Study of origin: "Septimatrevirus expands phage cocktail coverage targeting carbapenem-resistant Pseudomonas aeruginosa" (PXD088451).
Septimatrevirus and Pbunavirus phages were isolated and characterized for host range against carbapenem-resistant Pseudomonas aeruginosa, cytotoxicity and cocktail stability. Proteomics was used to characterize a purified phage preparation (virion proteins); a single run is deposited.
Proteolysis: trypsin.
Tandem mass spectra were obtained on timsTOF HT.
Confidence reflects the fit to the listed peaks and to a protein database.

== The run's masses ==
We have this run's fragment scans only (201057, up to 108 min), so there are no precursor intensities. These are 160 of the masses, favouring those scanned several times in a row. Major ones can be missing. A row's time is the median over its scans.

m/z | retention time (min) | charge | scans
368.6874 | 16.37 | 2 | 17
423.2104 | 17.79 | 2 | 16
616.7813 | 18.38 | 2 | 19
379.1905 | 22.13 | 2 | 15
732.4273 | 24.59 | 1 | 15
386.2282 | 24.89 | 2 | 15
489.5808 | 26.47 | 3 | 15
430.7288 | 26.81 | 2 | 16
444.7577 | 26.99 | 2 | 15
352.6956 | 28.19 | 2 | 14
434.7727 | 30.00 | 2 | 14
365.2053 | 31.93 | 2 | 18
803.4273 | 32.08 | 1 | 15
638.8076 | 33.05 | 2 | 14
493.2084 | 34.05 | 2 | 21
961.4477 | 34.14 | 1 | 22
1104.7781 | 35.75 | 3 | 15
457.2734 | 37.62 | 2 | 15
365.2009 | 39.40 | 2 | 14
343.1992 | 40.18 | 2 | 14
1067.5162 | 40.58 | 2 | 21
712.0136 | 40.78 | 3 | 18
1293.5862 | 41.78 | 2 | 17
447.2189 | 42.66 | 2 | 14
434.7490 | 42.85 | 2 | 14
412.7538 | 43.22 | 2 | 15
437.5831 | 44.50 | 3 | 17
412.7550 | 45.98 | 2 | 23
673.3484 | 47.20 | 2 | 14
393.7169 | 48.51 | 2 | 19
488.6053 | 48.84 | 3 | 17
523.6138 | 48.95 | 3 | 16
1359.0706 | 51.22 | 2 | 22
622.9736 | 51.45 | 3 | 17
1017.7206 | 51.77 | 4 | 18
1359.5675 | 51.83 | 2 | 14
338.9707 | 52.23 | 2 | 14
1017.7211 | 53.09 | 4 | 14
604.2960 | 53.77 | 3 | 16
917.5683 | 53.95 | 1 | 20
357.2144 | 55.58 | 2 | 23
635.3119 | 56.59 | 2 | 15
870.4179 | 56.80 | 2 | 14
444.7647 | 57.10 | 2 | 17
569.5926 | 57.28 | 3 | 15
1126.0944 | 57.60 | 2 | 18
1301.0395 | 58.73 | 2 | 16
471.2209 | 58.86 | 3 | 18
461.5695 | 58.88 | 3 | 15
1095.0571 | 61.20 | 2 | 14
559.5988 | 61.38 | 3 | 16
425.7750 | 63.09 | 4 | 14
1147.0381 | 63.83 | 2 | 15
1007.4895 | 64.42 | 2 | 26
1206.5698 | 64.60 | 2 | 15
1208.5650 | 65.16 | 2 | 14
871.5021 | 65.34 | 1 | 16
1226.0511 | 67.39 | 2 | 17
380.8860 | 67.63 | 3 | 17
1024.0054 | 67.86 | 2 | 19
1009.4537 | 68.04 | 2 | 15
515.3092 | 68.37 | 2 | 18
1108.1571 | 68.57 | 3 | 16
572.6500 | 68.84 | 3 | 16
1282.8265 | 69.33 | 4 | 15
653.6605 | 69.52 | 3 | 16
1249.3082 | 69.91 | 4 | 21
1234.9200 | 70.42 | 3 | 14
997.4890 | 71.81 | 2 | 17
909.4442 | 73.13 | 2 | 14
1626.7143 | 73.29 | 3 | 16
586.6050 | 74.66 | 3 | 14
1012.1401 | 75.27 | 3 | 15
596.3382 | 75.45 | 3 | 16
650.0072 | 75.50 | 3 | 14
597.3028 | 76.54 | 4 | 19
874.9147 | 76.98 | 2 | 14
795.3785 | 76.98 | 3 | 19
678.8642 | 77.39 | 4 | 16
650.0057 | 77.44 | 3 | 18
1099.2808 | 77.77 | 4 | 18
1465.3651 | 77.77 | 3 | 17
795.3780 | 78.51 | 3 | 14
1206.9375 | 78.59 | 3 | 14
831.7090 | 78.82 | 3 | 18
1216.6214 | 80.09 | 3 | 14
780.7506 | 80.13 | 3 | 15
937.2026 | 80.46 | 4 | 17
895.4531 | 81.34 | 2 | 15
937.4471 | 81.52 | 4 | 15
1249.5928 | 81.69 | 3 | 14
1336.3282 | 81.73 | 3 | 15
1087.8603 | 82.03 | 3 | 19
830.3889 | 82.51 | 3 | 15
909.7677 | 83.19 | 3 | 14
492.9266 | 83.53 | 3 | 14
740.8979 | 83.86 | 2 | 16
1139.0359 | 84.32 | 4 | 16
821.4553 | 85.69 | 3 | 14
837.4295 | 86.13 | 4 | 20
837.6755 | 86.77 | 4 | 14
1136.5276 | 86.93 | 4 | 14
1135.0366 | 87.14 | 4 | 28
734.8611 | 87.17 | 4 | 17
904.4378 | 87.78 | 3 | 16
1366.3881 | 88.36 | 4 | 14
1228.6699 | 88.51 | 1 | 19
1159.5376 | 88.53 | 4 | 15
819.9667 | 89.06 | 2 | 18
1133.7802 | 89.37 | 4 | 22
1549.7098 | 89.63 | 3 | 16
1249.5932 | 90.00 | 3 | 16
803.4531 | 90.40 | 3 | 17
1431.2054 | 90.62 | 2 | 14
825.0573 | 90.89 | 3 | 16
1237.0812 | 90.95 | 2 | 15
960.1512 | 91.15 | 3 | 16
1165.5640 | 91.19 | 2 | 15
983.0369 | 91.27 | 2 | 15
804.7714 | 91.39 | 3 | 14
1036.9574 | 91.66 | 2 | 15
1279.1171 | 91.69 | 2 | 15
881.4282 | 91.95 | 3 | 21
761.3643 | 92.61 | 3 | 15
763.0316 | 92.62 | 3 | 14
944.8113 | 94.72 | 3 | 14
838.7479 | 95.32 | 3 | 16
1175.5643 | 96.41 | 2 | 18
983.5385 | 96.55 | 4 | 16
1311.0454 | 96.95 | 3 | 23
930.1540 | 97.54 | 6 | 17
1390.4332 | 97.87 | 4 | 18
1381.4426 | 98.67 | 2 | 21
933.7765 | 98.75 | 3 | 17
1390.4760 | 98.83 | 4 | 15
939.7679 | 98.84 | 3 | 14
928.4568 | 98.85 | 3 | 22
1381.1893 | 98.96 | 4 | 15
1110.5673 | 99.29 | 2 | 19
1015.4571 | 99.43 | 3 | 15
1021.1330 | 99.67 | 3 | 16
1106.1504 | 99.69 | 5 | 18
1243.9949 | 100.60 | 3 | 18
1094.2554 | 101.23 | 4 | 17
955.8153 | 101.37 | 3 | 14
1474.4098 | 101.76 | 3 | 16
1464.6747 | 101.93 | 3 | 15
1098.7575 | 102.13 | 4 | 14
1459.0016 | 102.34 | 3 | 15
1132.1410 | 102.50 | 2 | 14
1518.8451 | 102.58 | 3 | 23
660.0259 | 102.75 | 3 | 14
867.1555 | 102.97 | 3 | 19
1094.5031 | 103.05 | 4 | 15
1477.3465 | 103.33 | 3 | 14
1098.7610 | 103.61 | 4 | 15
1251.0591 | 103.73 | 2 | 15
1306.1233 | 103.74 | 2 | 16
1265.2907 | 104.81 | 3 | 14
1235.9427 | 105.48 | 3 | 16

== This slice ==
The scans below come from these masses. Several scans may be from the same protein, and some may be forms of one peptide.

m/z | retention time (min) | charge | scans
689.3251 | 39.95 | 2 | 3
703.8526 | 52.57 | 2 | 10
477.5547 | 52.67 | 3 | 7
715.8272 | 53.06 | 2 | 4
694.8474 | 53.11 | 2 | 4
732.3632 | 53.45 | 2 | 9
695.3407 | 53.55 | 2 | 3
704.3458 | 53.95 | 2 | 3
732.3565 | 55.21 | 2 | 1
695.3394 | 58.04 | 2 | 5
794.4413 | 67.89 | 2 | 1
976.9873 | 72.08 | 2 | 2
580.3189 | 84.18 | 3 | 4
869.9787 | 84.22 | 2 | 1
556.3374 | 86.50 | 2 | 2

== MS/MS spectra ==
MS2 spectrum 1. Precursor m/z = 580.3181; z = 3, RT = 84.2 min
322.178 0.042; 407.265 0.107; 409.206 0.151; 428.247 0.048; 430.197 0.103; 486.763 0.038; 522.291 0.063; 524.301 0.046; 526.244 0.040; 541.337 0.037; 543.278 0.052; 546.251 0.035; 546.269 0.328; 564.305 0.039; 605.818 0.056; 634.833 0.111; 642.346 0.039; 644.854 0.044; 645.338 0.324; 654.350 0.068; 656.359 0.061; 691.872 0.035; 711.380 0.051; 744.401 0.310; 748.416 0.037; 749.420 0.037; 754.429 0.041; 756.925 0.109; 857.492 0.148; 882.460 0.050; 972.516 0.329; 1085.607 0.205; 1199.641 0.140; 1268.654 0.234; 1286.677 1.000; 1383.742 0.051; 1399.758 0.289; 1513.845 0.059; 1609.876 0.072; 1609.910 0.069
Best hit: EPLISNIDLVVHFDK
Match confidence: 0.99
Peak assignments: 322.18 b3-H2O, 409.21 y3, 430.20 int(SNID), 486.76 y8 2+, 522.29 b5-H2O, 546.27 y4, 634.83 y11-H2O 2+, 645.34 y5, 654.35 b6, 691.87 y12-NH3 2+, 744.40 y6, 748.42 y13-NH3 2+, 749.42 b7-H2O, 756.93 y13 2+, 857.49 y7, 882.46 b8, 972.52 y8, 1085.61 y9, 1199.64 y10, 1268.65 y11-H2O, 1286.68 y11, 1399.76 y12, 1609.91 y14

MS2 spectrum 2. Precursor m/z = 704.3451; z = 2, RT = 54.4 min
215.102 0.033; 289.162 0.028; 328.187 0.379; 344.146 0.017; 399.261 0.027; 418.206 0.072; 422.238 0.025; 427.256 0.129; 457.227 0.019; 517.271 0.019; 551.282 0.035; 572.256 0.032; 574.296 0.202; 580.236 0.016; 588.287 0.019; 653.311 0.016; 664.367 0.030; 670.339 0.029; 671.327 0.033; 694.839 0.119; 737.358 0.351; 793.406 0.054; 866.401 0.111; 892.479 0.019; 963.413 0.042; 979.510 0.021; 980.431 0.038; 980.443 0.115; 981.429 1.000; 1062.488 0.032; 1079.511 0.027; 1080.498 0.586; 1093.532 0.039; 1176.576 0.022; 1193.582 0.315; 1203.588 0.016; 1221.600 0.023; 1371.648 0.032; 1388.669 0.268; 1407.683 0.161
Best hit: DVLVN(+0.98)EYGVEGGR
Match confidence: 0.99
Peak assignments: 215.10 b2, 289.16 y3, 328.19 b3, 344.15 int(VN(+0.98)E), 399.26 a4, 418.21 y4, 427.26 b4, 457.23 int(LVN(+0.98)E), 517.27 y5, 574.30 y6, 588.29 y11-H2O 2+, 653.31 b6-H2O, 671.33 b6, 737.36 y7, 866.40 y8, 963.41 y9-H2O, 981.43 y9, 1062.49 y10-H2O, 1080.50 y10, 1193.58 y11, 1407.68 prec

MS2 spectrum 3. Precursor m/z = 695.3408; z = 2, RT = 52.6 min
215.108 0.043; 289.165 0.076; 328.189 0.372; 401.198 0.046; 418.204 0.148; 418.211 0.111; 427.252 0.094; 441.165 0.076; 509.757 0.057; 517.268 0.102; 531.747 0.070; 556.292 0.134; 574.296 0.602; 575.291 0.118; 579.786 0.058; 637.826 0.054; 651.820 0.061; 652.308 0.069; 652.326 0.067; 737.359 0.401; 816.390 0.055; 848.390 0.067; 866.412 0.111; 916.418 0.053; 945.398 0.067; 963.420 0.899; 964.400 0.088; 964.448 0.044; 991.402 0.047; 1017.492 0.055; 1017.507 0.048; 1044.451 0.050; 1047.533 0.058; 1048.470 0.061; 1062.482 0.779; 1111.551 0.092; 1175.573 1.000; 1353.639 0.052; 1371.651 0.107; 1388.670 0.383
Relative to scan 2, the neutral mass is about 18.01 Da lighter. The peaks in common include scan 2's b3, b4, y3, y4, y5, y6, y7 and y8. Moved by the same mass: that scan's y9 to 963.42, y10 to 1062.48, y11 to 1175.57.
Best hit: DVLVN(-17.03)EYGVEGGR
Match confidence: 0.90
Peak assignments: 289.17 y3, 328.19 b3, 418.20 y4, 427.25 b4, 517.27 y5, 531.75 y10 2+, 556.29 y6-H2O, 574.30 y6, 579.79 y11-NH3 2+, 637.83 y12 2+, 737.36 y7, 816.39 b7, 848.39 y8-H2O, 866.41 y8, 945.40 y9-H2O, 963.42 y9, 1062.48 y10, 1175.57 y11

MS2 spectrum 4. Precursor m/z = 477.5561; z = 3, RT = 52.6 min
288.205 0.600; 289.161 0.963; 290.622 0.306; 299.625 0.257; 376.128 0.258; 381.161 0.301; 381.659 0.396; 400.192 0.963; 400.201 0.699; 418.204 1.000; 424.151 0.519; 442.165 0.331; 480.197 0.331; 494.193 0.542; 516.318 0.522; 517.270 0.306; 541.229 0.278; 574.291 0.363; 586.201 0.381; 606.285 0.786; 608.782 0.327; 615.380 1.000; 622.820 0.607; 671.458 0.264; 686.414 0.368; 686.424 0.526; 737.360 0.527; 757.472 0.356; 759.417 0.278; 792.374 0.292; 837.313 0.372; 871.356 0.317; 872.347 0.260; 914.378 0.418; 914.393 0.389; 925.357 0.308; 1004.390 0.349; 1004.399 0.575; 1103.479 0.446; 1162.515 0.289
Against scan 2, the neutral mass is about 22.97 Da heavier. Shared peaks include scan 2's y3, y4, y5, y6 and y7. Moved by the same mass: scan 2's y9 to 1004.40, y10 to 1103.48.
Best hit: DVLVNEYGVEGGR + an aluminium ion in place of three protons (+23.958 Da) (site open)
Match confidence: 0.90
Peak assignments: 289.16 y3, 400.19 y4-H2O, 418.20 y4, 494.19 y9-NH3 2+, 517.27 y5, 574.29 y6, 608.78 y11 2+, 737.36 y7, 872.35 y8-H2O, 914.38 b8, 1004.40 y9, 1103.48 y10

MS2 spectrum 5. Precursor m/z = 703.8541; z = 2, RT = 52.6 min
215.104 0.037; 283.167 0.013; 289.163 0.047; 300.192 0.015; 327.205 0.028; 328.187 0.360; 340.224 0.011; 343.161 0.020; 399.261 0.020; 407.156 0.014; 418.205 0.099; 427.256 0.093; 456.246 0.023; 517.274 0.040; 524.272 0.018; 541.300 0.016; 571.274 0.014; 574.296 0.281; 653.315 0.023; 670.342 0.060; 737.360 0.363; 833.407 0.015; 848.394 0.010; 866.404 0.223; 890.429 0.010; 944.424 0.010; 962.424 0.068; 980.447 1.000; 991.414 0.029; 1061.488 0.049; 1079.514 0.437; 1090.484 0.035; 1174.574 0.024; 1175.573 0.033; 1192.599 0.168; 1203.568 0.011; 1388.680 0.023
Against scan 2, the neutral mass is about 0.98 Da lighter. The peaks in common include that scan's b3, b4, y3, y4, y5, y6, y7 and y8. Moved by the same mass: that scan's b6 to 670.34, y9 to 980.45, y10 to 1079.51, y11 to 1192.60.
Best hit: DVLVNEYGVEGGR
Match confidence: 0.99
Peak assignments: 215.10 b2, 289.16 y3, 300.19 a3, 327.21 int(LVN), 328.19 b3, 343.16 int(VNE), 399.26 a4, 407.16 int(NEY), 418.21 y4, 427.26 b4, 456.25 int(LVNE), 517.27 y5, 524.27 b5-NH3, 541.30 b5, 574.30 y6, 653.32 b6-NH3, 670.34 b6, 737.36 y7, 833.41 b7, 848.39 y8-H2O, 866.40 y8, 890.43 b8, 980.45 y9, 1079.51 y10, 1192.60 y11

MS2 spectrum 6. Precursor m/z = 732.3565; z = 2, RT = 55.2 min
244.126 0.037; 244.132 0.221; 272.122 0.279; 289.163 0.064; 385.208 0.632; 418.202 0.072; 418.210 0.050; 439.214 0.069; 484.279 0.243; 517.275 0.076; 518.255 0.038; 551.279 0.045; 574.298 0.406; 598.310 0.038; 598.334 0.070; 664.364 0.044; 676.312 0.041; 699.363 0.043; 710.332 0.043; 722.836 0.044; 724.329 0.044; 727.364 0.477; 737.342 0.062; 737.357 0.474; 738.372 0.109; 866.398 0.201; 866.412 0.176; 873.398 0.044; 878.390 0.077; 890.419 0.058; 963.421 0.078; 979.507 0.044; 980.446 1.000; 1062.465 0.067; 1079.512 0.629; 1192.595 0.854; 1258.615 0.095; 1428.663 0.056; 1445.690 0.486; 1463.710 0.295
Relative to scan 5, the neutral mass is about 57.00 Da heavier. Recurring here: scan 5's y4, y5, y6, y7, y8, y9, y10 and y11. Moved by the same mass: scan 5's b5 to 598.31, b6 to 727.36, b7 to 890.42.
Best hit: (+57.02)-DVLVNEYGVEGGR
Match confidence: 0.55
Runners-up: D(+57.02)VLVNEYGVEGGR 0.20
Peak assignments (best match): 244.13 a2, 272.12 b2, 289.16 y3, 385.21 b3, 418.20 y4, 484.28 b4, 517.28 y5, 574.30 y6, 598.31 b5, 699.36 a6, 710.33 b6-NH3, 727.36 b6, 737.36 y7, 866.40 y8, 873.40 b7-NH3, 890.42 b7, 963.42 y9-NH3, 980.45 y9, 1062.47 y10-NH3, 1079.51 y10, 1192.60 y11, 1463.71 prec

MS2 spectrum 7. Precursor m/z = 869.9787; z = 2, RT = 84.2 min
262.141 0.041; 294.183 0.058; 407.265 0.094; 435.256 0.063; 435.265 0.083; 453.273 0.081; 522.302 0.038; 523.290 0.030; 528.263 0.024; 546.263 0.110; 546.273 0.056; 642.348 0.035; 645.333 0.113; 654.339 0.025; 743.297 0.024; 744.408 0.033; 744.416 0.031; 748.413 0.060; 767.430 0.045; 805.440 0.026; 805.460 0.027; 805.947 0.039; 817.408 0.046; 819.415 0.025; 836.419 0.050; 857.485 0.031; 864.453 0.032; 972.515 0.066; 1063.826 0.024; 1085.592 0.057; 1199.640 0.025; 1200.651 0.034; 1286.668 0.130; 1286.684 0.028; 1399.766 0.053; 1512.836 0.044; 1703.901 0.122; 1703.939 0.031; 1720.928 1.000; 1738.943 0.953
The same neutral mass as scan 1, in a different charge state and at about the same time. Recurring here: scan 1's y5, y6, y7, y8, y9, y10, y11 and y12.
Best hit: EPLISNIDLVVHFDK
Match confidence: 0.99
Peak assignments: 262.14 y2, 435.26 b4-H2O, 453.27 b4, 522.30 b5-H2O, 528.26 y4-H2O, 546.26 y4, 645.33 y5, 654.34 b6, 744.41 y6, 748.41 y13-NH3 2+, 767.43 b7, 805.46 y14 2+, 857.49 y7, 864.45 b8-H2O, 972.52 y8, 1085.59 y9, 1199.64 y10, 1200.65 y10 isotope, 1286.67 y11, 1399.77 y12, 1512.84 y13, 1738.94 prec

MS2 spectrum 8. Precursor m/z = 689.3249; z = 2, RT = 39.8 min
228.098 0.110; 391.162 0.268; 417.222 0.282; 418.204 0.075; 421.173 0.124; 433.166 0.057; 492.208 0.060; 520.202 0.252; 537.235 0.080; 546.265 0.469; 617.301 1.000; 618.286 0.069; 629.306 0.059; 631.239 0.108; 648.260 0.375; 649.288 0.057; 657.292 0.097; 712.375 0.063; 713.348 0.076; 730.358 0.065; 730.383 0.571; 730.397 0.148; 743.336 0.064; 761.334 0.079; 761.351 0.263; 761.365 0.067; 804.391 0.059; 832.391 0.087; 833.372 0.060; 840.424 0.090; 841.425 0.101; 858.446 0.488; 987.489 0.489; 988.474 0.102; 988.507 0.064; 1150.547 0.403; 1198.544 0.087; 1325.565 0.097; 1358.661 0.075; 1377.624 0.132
Best hit: GAFDDLAAADQQR
Match confidence: 0.90
Peak assignments: 391.16 b4, 546.27 y4, 617.30 y5, 743.34 b8-H2O, 761.35 b8, 804.39 a9, 832.39 b9, 987.49 y9

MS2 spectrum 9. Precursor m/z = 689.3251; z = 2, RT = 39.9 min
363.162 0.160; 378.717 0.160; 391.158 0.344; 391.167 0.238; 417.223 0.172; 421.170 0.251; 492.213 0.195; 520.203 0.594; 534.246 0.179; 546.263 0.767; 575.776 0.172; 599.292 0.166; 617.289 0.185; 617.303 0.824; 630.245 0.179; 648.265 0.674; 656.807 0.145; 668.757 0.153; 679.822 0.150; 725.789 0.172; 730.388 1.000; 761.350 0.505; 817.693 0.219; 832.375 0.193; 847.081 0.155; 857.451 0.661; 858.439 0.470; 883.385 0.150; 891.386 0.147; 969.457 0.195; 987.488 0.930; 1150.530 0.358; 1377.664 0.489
The same precursor as scan 8 and at about the same time. The peaks in common include scan 8's b4, b8, b9, y4, y5 and y9.
Best hit: GAFDDLAAADQQR
Match confidence: 0.90
Peak assignments: 391.16 b4, 546.26 y4, 599.29 y5-H2O, 617.30 y5, 761.35 b8, 832.38 b9, 969.46 y9-H2O, 987.49 y9

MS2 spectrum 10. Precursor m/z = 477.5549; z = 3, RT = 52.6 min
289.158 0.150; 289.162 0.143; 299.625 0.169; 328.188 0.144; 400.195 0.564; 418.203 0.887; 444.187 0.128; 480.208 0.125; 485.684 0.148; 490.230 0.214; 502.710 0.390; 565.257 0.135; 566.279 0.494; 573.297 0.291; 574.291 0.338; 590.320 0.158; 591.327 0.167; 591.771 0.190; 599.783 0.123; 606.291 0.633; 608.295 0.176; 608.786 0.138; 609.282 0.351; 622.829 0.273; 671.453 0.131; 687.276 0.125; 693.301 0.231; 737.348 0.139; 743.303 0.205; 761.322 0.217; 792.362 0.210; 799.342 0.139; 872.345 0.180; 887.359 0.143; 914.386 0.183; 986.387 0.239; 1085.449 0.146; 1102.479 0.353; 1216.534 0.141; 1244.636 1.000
The same precursor as scan 4 and at about the same time. The peaks in common include scan 4's b8, y3, y4, y6, y7 and y11 2+.
Best hit: DVLVNEYGVEGGR with an aluminium ion in place of three protons (+23.958 Da) (unlocalised)
Match confidence: 0.90
Peak assignments: 289.16 y3, 328.19 b3, 400.20 y4-H2O, 418.20 y4, 502.71 y9 2+, 574.29 y6, 599.78 y11-H2O 2+, 608.79 y11 2+, 737.35 y7, 872.35 y8-H2O, 914.39 b8, 986.39 y9-H2O, 1085.45 y10-H2O, 1216.53 y11

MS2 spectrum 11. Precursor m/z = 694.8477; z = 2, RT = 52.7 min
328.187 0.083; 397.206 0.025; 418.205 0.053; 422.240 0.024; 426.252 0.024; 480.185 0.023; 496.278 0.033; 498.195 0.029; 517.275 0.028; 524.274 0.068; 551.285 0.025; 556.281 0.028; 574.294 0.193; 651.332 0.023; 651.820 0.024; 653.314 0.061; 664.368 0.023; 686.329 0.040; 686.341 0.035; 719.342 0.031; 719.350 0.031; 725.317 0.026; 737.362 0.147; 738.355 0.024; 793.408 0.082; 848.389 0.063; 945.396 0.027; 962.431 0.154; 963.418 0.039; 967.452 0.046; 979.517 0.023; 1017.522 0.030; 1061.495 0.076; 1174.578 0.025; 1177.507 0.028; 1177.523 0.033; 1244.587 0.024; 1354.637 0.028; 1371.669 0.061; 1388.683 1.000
Compared with scan 5, the neutral mass is about 18.01 Da lighter. Recurring here: that scan's b3, y4, y5, y6 and y7. Moved by the same mass: that scan's y8 to 848.39, y9 to 962.43, y10 to 1061.50, y11 to 1174.58.
Best hit: DVLVNE(-18.01)YGVEGGR
Match confidence: 0.90
Peak assignments: 328.19 b3, 418.21 y4, 517.28 y5, 524.27 b5-NH3, 556.28 y6-H2O, 574.29 y6, 686.33 prec-NH3 2+, 719.35 y7-H2O, 737.36 y7, 848.39 y8, 945.40 y9-NH3, 962.43 y9, 1061.50 y10, 1174.58 y11, 1388.68 prec

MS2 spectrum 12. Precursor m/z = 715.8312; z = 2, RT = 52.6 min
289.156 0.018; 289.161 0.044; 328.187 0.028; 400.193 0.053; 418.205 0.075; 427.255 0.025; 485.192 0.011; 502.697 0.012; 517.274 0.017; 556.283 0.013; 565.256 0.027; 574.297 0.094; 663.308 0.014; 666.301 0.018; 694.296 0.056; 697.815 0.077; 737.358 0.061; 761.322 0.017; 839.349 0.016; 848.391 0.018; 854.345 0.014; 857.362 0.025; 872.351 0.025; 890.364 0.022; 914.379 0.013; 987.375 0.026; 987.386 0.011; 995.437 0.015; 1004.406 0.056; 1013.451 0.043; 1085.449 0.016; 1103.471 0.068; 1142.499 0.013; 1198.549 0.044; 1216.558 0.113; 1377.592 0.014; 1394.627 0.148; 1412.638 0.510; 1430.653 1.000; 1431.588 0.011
The same neutral mass as scan 4, at another charge and at about the same time. Shared peaks include scan 4's b8, y3, y4, y5, y6, y7, y9 and y10.
Best hit: DVLVNEYGVEGGR + an aluminium ion in place of three protons (+23.958 Da) (site open)
Match confidence: 0.90
Peak assignments: 289.16 y3, 328.19 b3, 400.19 y4-H2O, 418.21 y4, 427.26 b4, 502.70 y9 2+, 517.27 y5, 556.28 y6-H2O, 574.30 y6, 666.30 a6, 694.30 b6, 737.36 y7, 839.35 b7-H2O, 857.36 b7, 872.35 y8-H2O, 890.36 y8, 914.38 b8, 987.38 y9-NH3, 995.44 b9-H2O, 1004.41 y9, 1013.45 b9, 1085.45 y10-H2O, 1103.47 y10, 1142.50 b10, 1198.55 y11-H2O, 1216.56 y11, 1430.65 prec

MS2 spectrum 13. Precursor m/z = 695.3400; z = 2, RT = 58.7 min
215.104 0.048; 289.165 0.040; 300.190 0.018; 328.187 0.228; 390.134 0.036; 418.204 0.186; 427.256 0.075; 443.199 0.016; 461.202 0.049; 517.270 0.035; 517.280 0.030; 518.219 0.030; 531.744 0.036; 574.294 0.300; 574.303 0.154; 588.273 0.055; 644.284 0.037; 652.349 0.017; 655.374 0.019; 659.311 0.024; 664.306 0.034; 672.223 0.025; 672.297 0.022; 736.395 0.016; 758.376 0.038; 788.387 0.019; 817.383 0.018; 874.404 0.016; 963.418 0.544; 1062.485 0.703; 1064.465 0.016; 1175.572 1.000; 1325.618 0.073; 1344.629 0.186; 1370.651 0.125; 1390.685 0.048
Same precursor as scan 3, but 6 min later. Shared peaks include that scan's y3, y4, y5, y6, y9, y10, y10 2+ and y11.
Best hit: DVLVN(-17.03)EYGVEGGR
Match confidence: 0.70
Peak assignments: 215.10 b2, 289.17 y3, 300.19 a3, 328.19 b3, 418.20 y4, 427.26 b4, 517.27 y5, 531.74 y10 2+, 574.29 y6, 963.42 y9, 1062.49 y10, 1175.57 y11

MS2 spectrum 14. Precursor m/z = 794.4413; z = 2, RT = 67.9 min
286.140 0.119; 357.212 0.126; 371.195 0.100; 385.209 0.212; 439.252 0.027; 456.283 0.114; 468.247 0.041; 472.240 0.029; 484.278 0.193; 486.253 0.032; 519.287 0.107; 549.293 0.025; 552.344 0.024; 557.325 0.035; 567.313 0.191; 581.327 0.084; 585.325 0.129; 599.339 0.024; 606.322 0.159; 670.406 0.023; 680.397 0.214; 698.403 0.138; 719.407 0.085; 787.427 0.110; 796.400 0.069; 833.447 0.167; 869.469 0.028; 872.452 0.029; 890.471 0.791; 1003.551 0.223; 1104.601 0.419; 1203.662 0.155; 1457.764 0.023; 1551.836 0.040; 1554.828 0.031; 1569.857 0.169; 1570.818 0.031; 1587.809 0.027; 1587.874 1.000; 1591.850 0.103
Best hit: IGDVVTIGNLSGTVSR
Match confidence: 0.99
Peak assignments: 286.14 b3, 357.21 a4, 371.20 int(GDVV), 385.21 b4, 456.28 a5, 484.28 b5, 519.29 y5, 567.31 b6-H2O, 585.33 b6, 606.32 y6, 680.40 b7-H2O, 698.40 b7, 719.41 y7, 833.45 y8, 869.47 b9, 872.45 y9-H2O, 890.47 y9, 1003.55 y10, 1104.60 y11, 1203.66 y12, 1457.76 y15-NH3, 1587.87 prec

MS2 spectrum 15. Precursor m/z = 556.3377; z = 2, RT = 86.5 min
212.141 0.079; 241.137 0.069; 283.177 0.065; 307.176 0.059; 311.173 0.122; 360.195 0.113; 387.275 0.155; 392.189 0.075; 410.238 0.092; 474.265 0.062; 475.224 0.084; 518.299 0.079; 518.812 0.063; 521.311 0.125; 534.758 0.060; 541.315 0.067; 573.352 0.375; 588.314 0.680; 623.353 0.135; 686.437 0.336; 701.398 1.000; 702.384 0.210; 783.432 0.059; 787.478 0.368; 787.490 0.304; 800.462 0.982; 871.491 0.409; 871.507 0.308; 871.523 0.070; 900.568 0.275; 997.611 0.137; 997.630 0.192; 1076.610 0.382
Best hit: NPLTLWVLR
Match confidence: 0.99
Peak assignments: 307.18 b3-H2O, 387.28 y3, 521.31 b5-H2O, 573.35 y4, 686.44 y5, 787.48 y6, 900.57 y7, 997.61 y8

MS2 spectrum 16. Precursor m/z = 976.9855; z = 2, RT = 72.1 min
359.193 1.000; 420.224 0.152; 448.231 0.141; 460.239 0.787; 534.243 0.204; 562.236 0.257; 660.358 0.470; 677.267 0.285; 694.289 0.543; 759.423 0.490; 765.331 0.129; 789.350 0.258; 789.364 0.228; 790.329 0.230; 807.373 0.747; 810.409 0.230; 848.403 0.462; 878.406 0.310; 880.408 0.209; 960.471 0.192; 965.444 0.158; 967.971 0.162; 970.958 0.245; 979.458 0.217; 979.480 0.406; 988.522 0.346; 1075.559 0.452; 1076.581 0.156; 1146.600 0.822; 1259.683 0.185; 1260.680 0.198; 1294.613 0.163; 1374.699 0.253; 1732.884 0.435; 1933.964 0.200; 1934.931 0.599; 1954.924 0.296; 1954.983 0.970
Best hit: GYINMDIASTQVSITPDK
Match confidence: 0.99
Peak assignments: 359.19 y3, 460.24 y4, 562.24 b5-NH3, 660.36 y6, 677.27 b6-NH3, 694.29 b6, 759.42 y7, 789.36 b7-H2O, 790.33 b7-NH3, 807.37 b7, 810.41 y15 2+, 878.41 b8, 965.44 b9, 967.97 prec-H2O 2+, 988.52 y9, 1075.56 y10, 1146.60 y11, 1259.68 y12, 1260.68 y12 isotope, 1374.70 y13, 1732.88 y16

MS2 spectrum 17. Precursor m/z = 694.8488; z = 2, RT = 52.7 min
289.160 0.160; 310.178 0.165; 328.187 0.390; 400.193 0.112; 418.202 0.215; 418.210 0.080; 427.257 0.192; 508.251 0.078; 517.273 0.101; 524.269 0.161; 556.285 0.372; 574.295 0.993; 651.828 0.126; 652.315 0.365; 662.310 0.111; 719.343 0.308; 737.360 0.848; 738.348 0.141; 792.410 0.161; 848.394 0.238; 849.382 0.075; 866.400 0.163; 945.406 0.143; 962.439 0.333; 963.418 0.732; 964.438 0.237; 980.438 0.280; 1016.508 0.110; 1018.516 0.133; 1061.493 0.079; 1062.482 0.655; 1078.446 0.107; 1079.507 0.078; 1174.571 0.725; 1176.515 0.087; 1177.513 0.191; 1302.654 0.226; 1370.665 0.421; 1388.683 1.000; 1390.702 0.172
Same precursor as scan 11 and at about the same time. Recurring here: that scan's y4, y5, y6, y7, y8, y9, y10 and y11.
Best hit: DVLVNE(-18.01)YGVEGGR
Match confidence: 0.75
Runners-up: D(-18.01)VLVNEYGVEGGR 0.10
Peak assignments (best match): 289.16 y3, 310.18 b3-H2O, 328.19 b3, 400.19 y4-H2O, 418.20 y4, 427.26 b4, 517.27 y5, 524.27 b5-NH3, 556.29 y6-H2O, 574.30 y6, 719.34 y7-H2O, 737.36 y7, 848.39 y8, 945.41 y9-NH3, 962.44 y9, 1061.49 y10, 1174.57 y11, 1388.68 prec

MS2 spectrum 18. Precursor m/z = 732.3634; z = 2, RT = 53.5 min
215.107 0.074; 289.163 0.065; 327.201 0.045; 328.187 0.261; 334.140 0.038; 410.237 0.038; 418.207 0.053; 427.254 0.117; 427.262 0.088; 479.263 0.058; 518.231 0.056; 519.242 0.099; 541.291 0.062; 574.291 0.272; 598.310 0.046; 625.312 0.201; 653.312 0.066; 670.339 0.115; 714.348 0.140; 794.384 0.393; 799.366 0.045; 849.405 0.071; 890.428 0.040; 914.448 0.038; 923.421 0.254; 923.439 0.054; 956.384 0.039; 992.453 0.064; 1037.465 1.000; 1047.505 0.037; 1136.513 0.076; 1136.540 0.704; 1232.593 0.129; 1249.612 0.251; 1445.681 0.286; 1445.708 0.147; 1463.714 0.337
Best hit: no reliable match

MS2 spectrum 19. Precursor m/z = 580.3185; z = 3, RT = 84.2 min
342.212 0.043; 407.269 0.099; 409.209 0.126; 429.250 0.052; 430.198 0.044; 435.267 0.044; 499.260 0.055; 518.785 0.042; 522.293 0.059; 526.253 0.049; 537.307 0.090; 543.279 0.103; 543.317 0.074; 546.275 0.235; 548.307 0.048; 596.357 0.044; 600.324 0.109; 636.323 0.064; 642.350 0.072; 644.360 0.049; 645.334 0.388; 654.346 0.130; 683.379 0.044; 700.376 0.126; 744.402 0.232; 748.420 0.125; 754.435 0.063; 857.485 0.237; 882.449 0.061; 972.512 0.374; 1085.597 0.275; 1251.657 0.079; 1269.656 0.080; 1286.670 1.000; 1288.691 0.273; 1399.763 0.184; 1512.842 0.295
The same precursor as scan 1 and at about the same time. Recurring here: that scan's y3, y5, y6, y7, y8, y9, y11 and y12.
Best hit: EPLISNIDLVVHFDK
Match confidence: 0.99
Peak assignments: 409.21 y3, 429.25 y7 2+, 522.29 b5-H2O, 600.32 y10 2+, 645.33 y5, 654.35 b6, 700.38 y12 2+, 744.40 y6, 748.42 y13-NH3 2+, 857.49 y7, 882.45 b8, 972.51 y8, 1085.60 y9, 1269.66 y11-NH3, 1286.67 y11, 1399.76 y12, 1512.84 y13

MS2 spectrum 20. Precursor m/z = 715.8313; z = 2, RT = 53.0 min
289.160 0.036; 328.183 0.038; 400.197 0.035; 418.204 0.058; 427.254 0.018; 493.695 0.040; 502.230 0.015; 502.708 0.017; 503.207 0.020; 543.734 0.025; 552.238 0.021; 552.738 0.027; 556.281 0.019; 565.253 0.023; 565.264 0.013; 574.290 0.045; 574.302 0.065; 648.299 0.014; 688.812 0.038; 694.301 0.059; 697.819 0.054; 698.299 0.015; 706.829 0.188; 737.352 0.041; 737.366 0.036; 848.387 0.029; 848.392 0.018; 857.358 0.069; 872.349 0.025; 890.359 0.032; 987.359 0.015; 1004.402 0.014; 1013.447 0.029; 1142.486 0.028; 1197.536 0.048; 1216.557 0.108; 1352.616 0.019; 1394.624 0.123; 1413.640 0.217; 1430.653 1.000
The same precursor as scan 12 and at about the same time. Recurring here: that scan's y3, y4, y6, y7, y8, y9, y9 2+ and y11.
Best hit: DVLVNEYGVEGGR with an aluminium ion in place of three protons (+23.958 Da); the site is not settled
Match confidence: 0.90
Peak assignments: 289.16 y3, 328.18 b3, 400.20 y4-H2O, 418.20 y4, 427.25 b4, 493.70 y9-H2O 2+, 502.71 y9 2+, 503.21 y9 2+ isotope, 543.73 y10-NH3 2+, 552.24 y10 2+, 552.74 y10 2+ isotope, 556.28 y6-H2O, 574.29 y6, 694.30 b6, 706.83 prec-H2O 2+, 737.35 y7, 857.36 b7, 872.35 y8-H2O, 890.36 y8, 987.36 y9-NH3, 1004.40 y9, 1013.45 b9, 1142.49 b10, 1216.56 y11, 1430.65 prec

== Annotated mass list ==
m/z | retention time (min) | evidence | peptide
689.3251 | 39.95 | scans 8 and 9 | GAFDDLAAADQQR
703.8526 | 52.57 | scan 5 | DVLVNEYGVEGGR
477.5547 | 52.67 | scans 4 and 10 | DVLVNEYGVEGGR, carrying an aluminium ion in place of three protons (+23.958 Da) at an undetermined site
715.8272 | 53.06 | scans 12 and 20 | DVLVNEYGVEGGR and an aluminium ion in place of three protons (+23.958 Da), position not fixed by the fragments
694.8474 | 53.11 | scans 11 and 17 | DVLVNE(-18.01)YGVEGGR
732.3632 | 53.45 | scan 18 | no label
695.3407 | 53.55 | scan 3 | DVLVN(-17.03)EYGVEGGR
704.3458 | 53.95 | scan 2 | DVLVN(+0.98)EYGVEGGR
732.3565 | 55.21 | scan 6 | (+57.02)-DVLVNEYGVEGGR (uncertain)
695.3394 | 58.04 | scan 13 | DVLVN(-17.03)EYGVEGGR (uncertain)
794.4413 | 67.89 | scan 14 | IGDVVTIGNLSGTVSR
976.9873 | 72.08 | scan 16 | GYINMDIASTQVSITPDK
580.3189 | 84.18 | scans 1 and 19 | EPLISNIDLVVHFDK
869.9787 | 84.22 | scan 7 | EPLISNIDLVVHFDK
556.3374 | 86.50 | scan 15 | NPLTLWVLR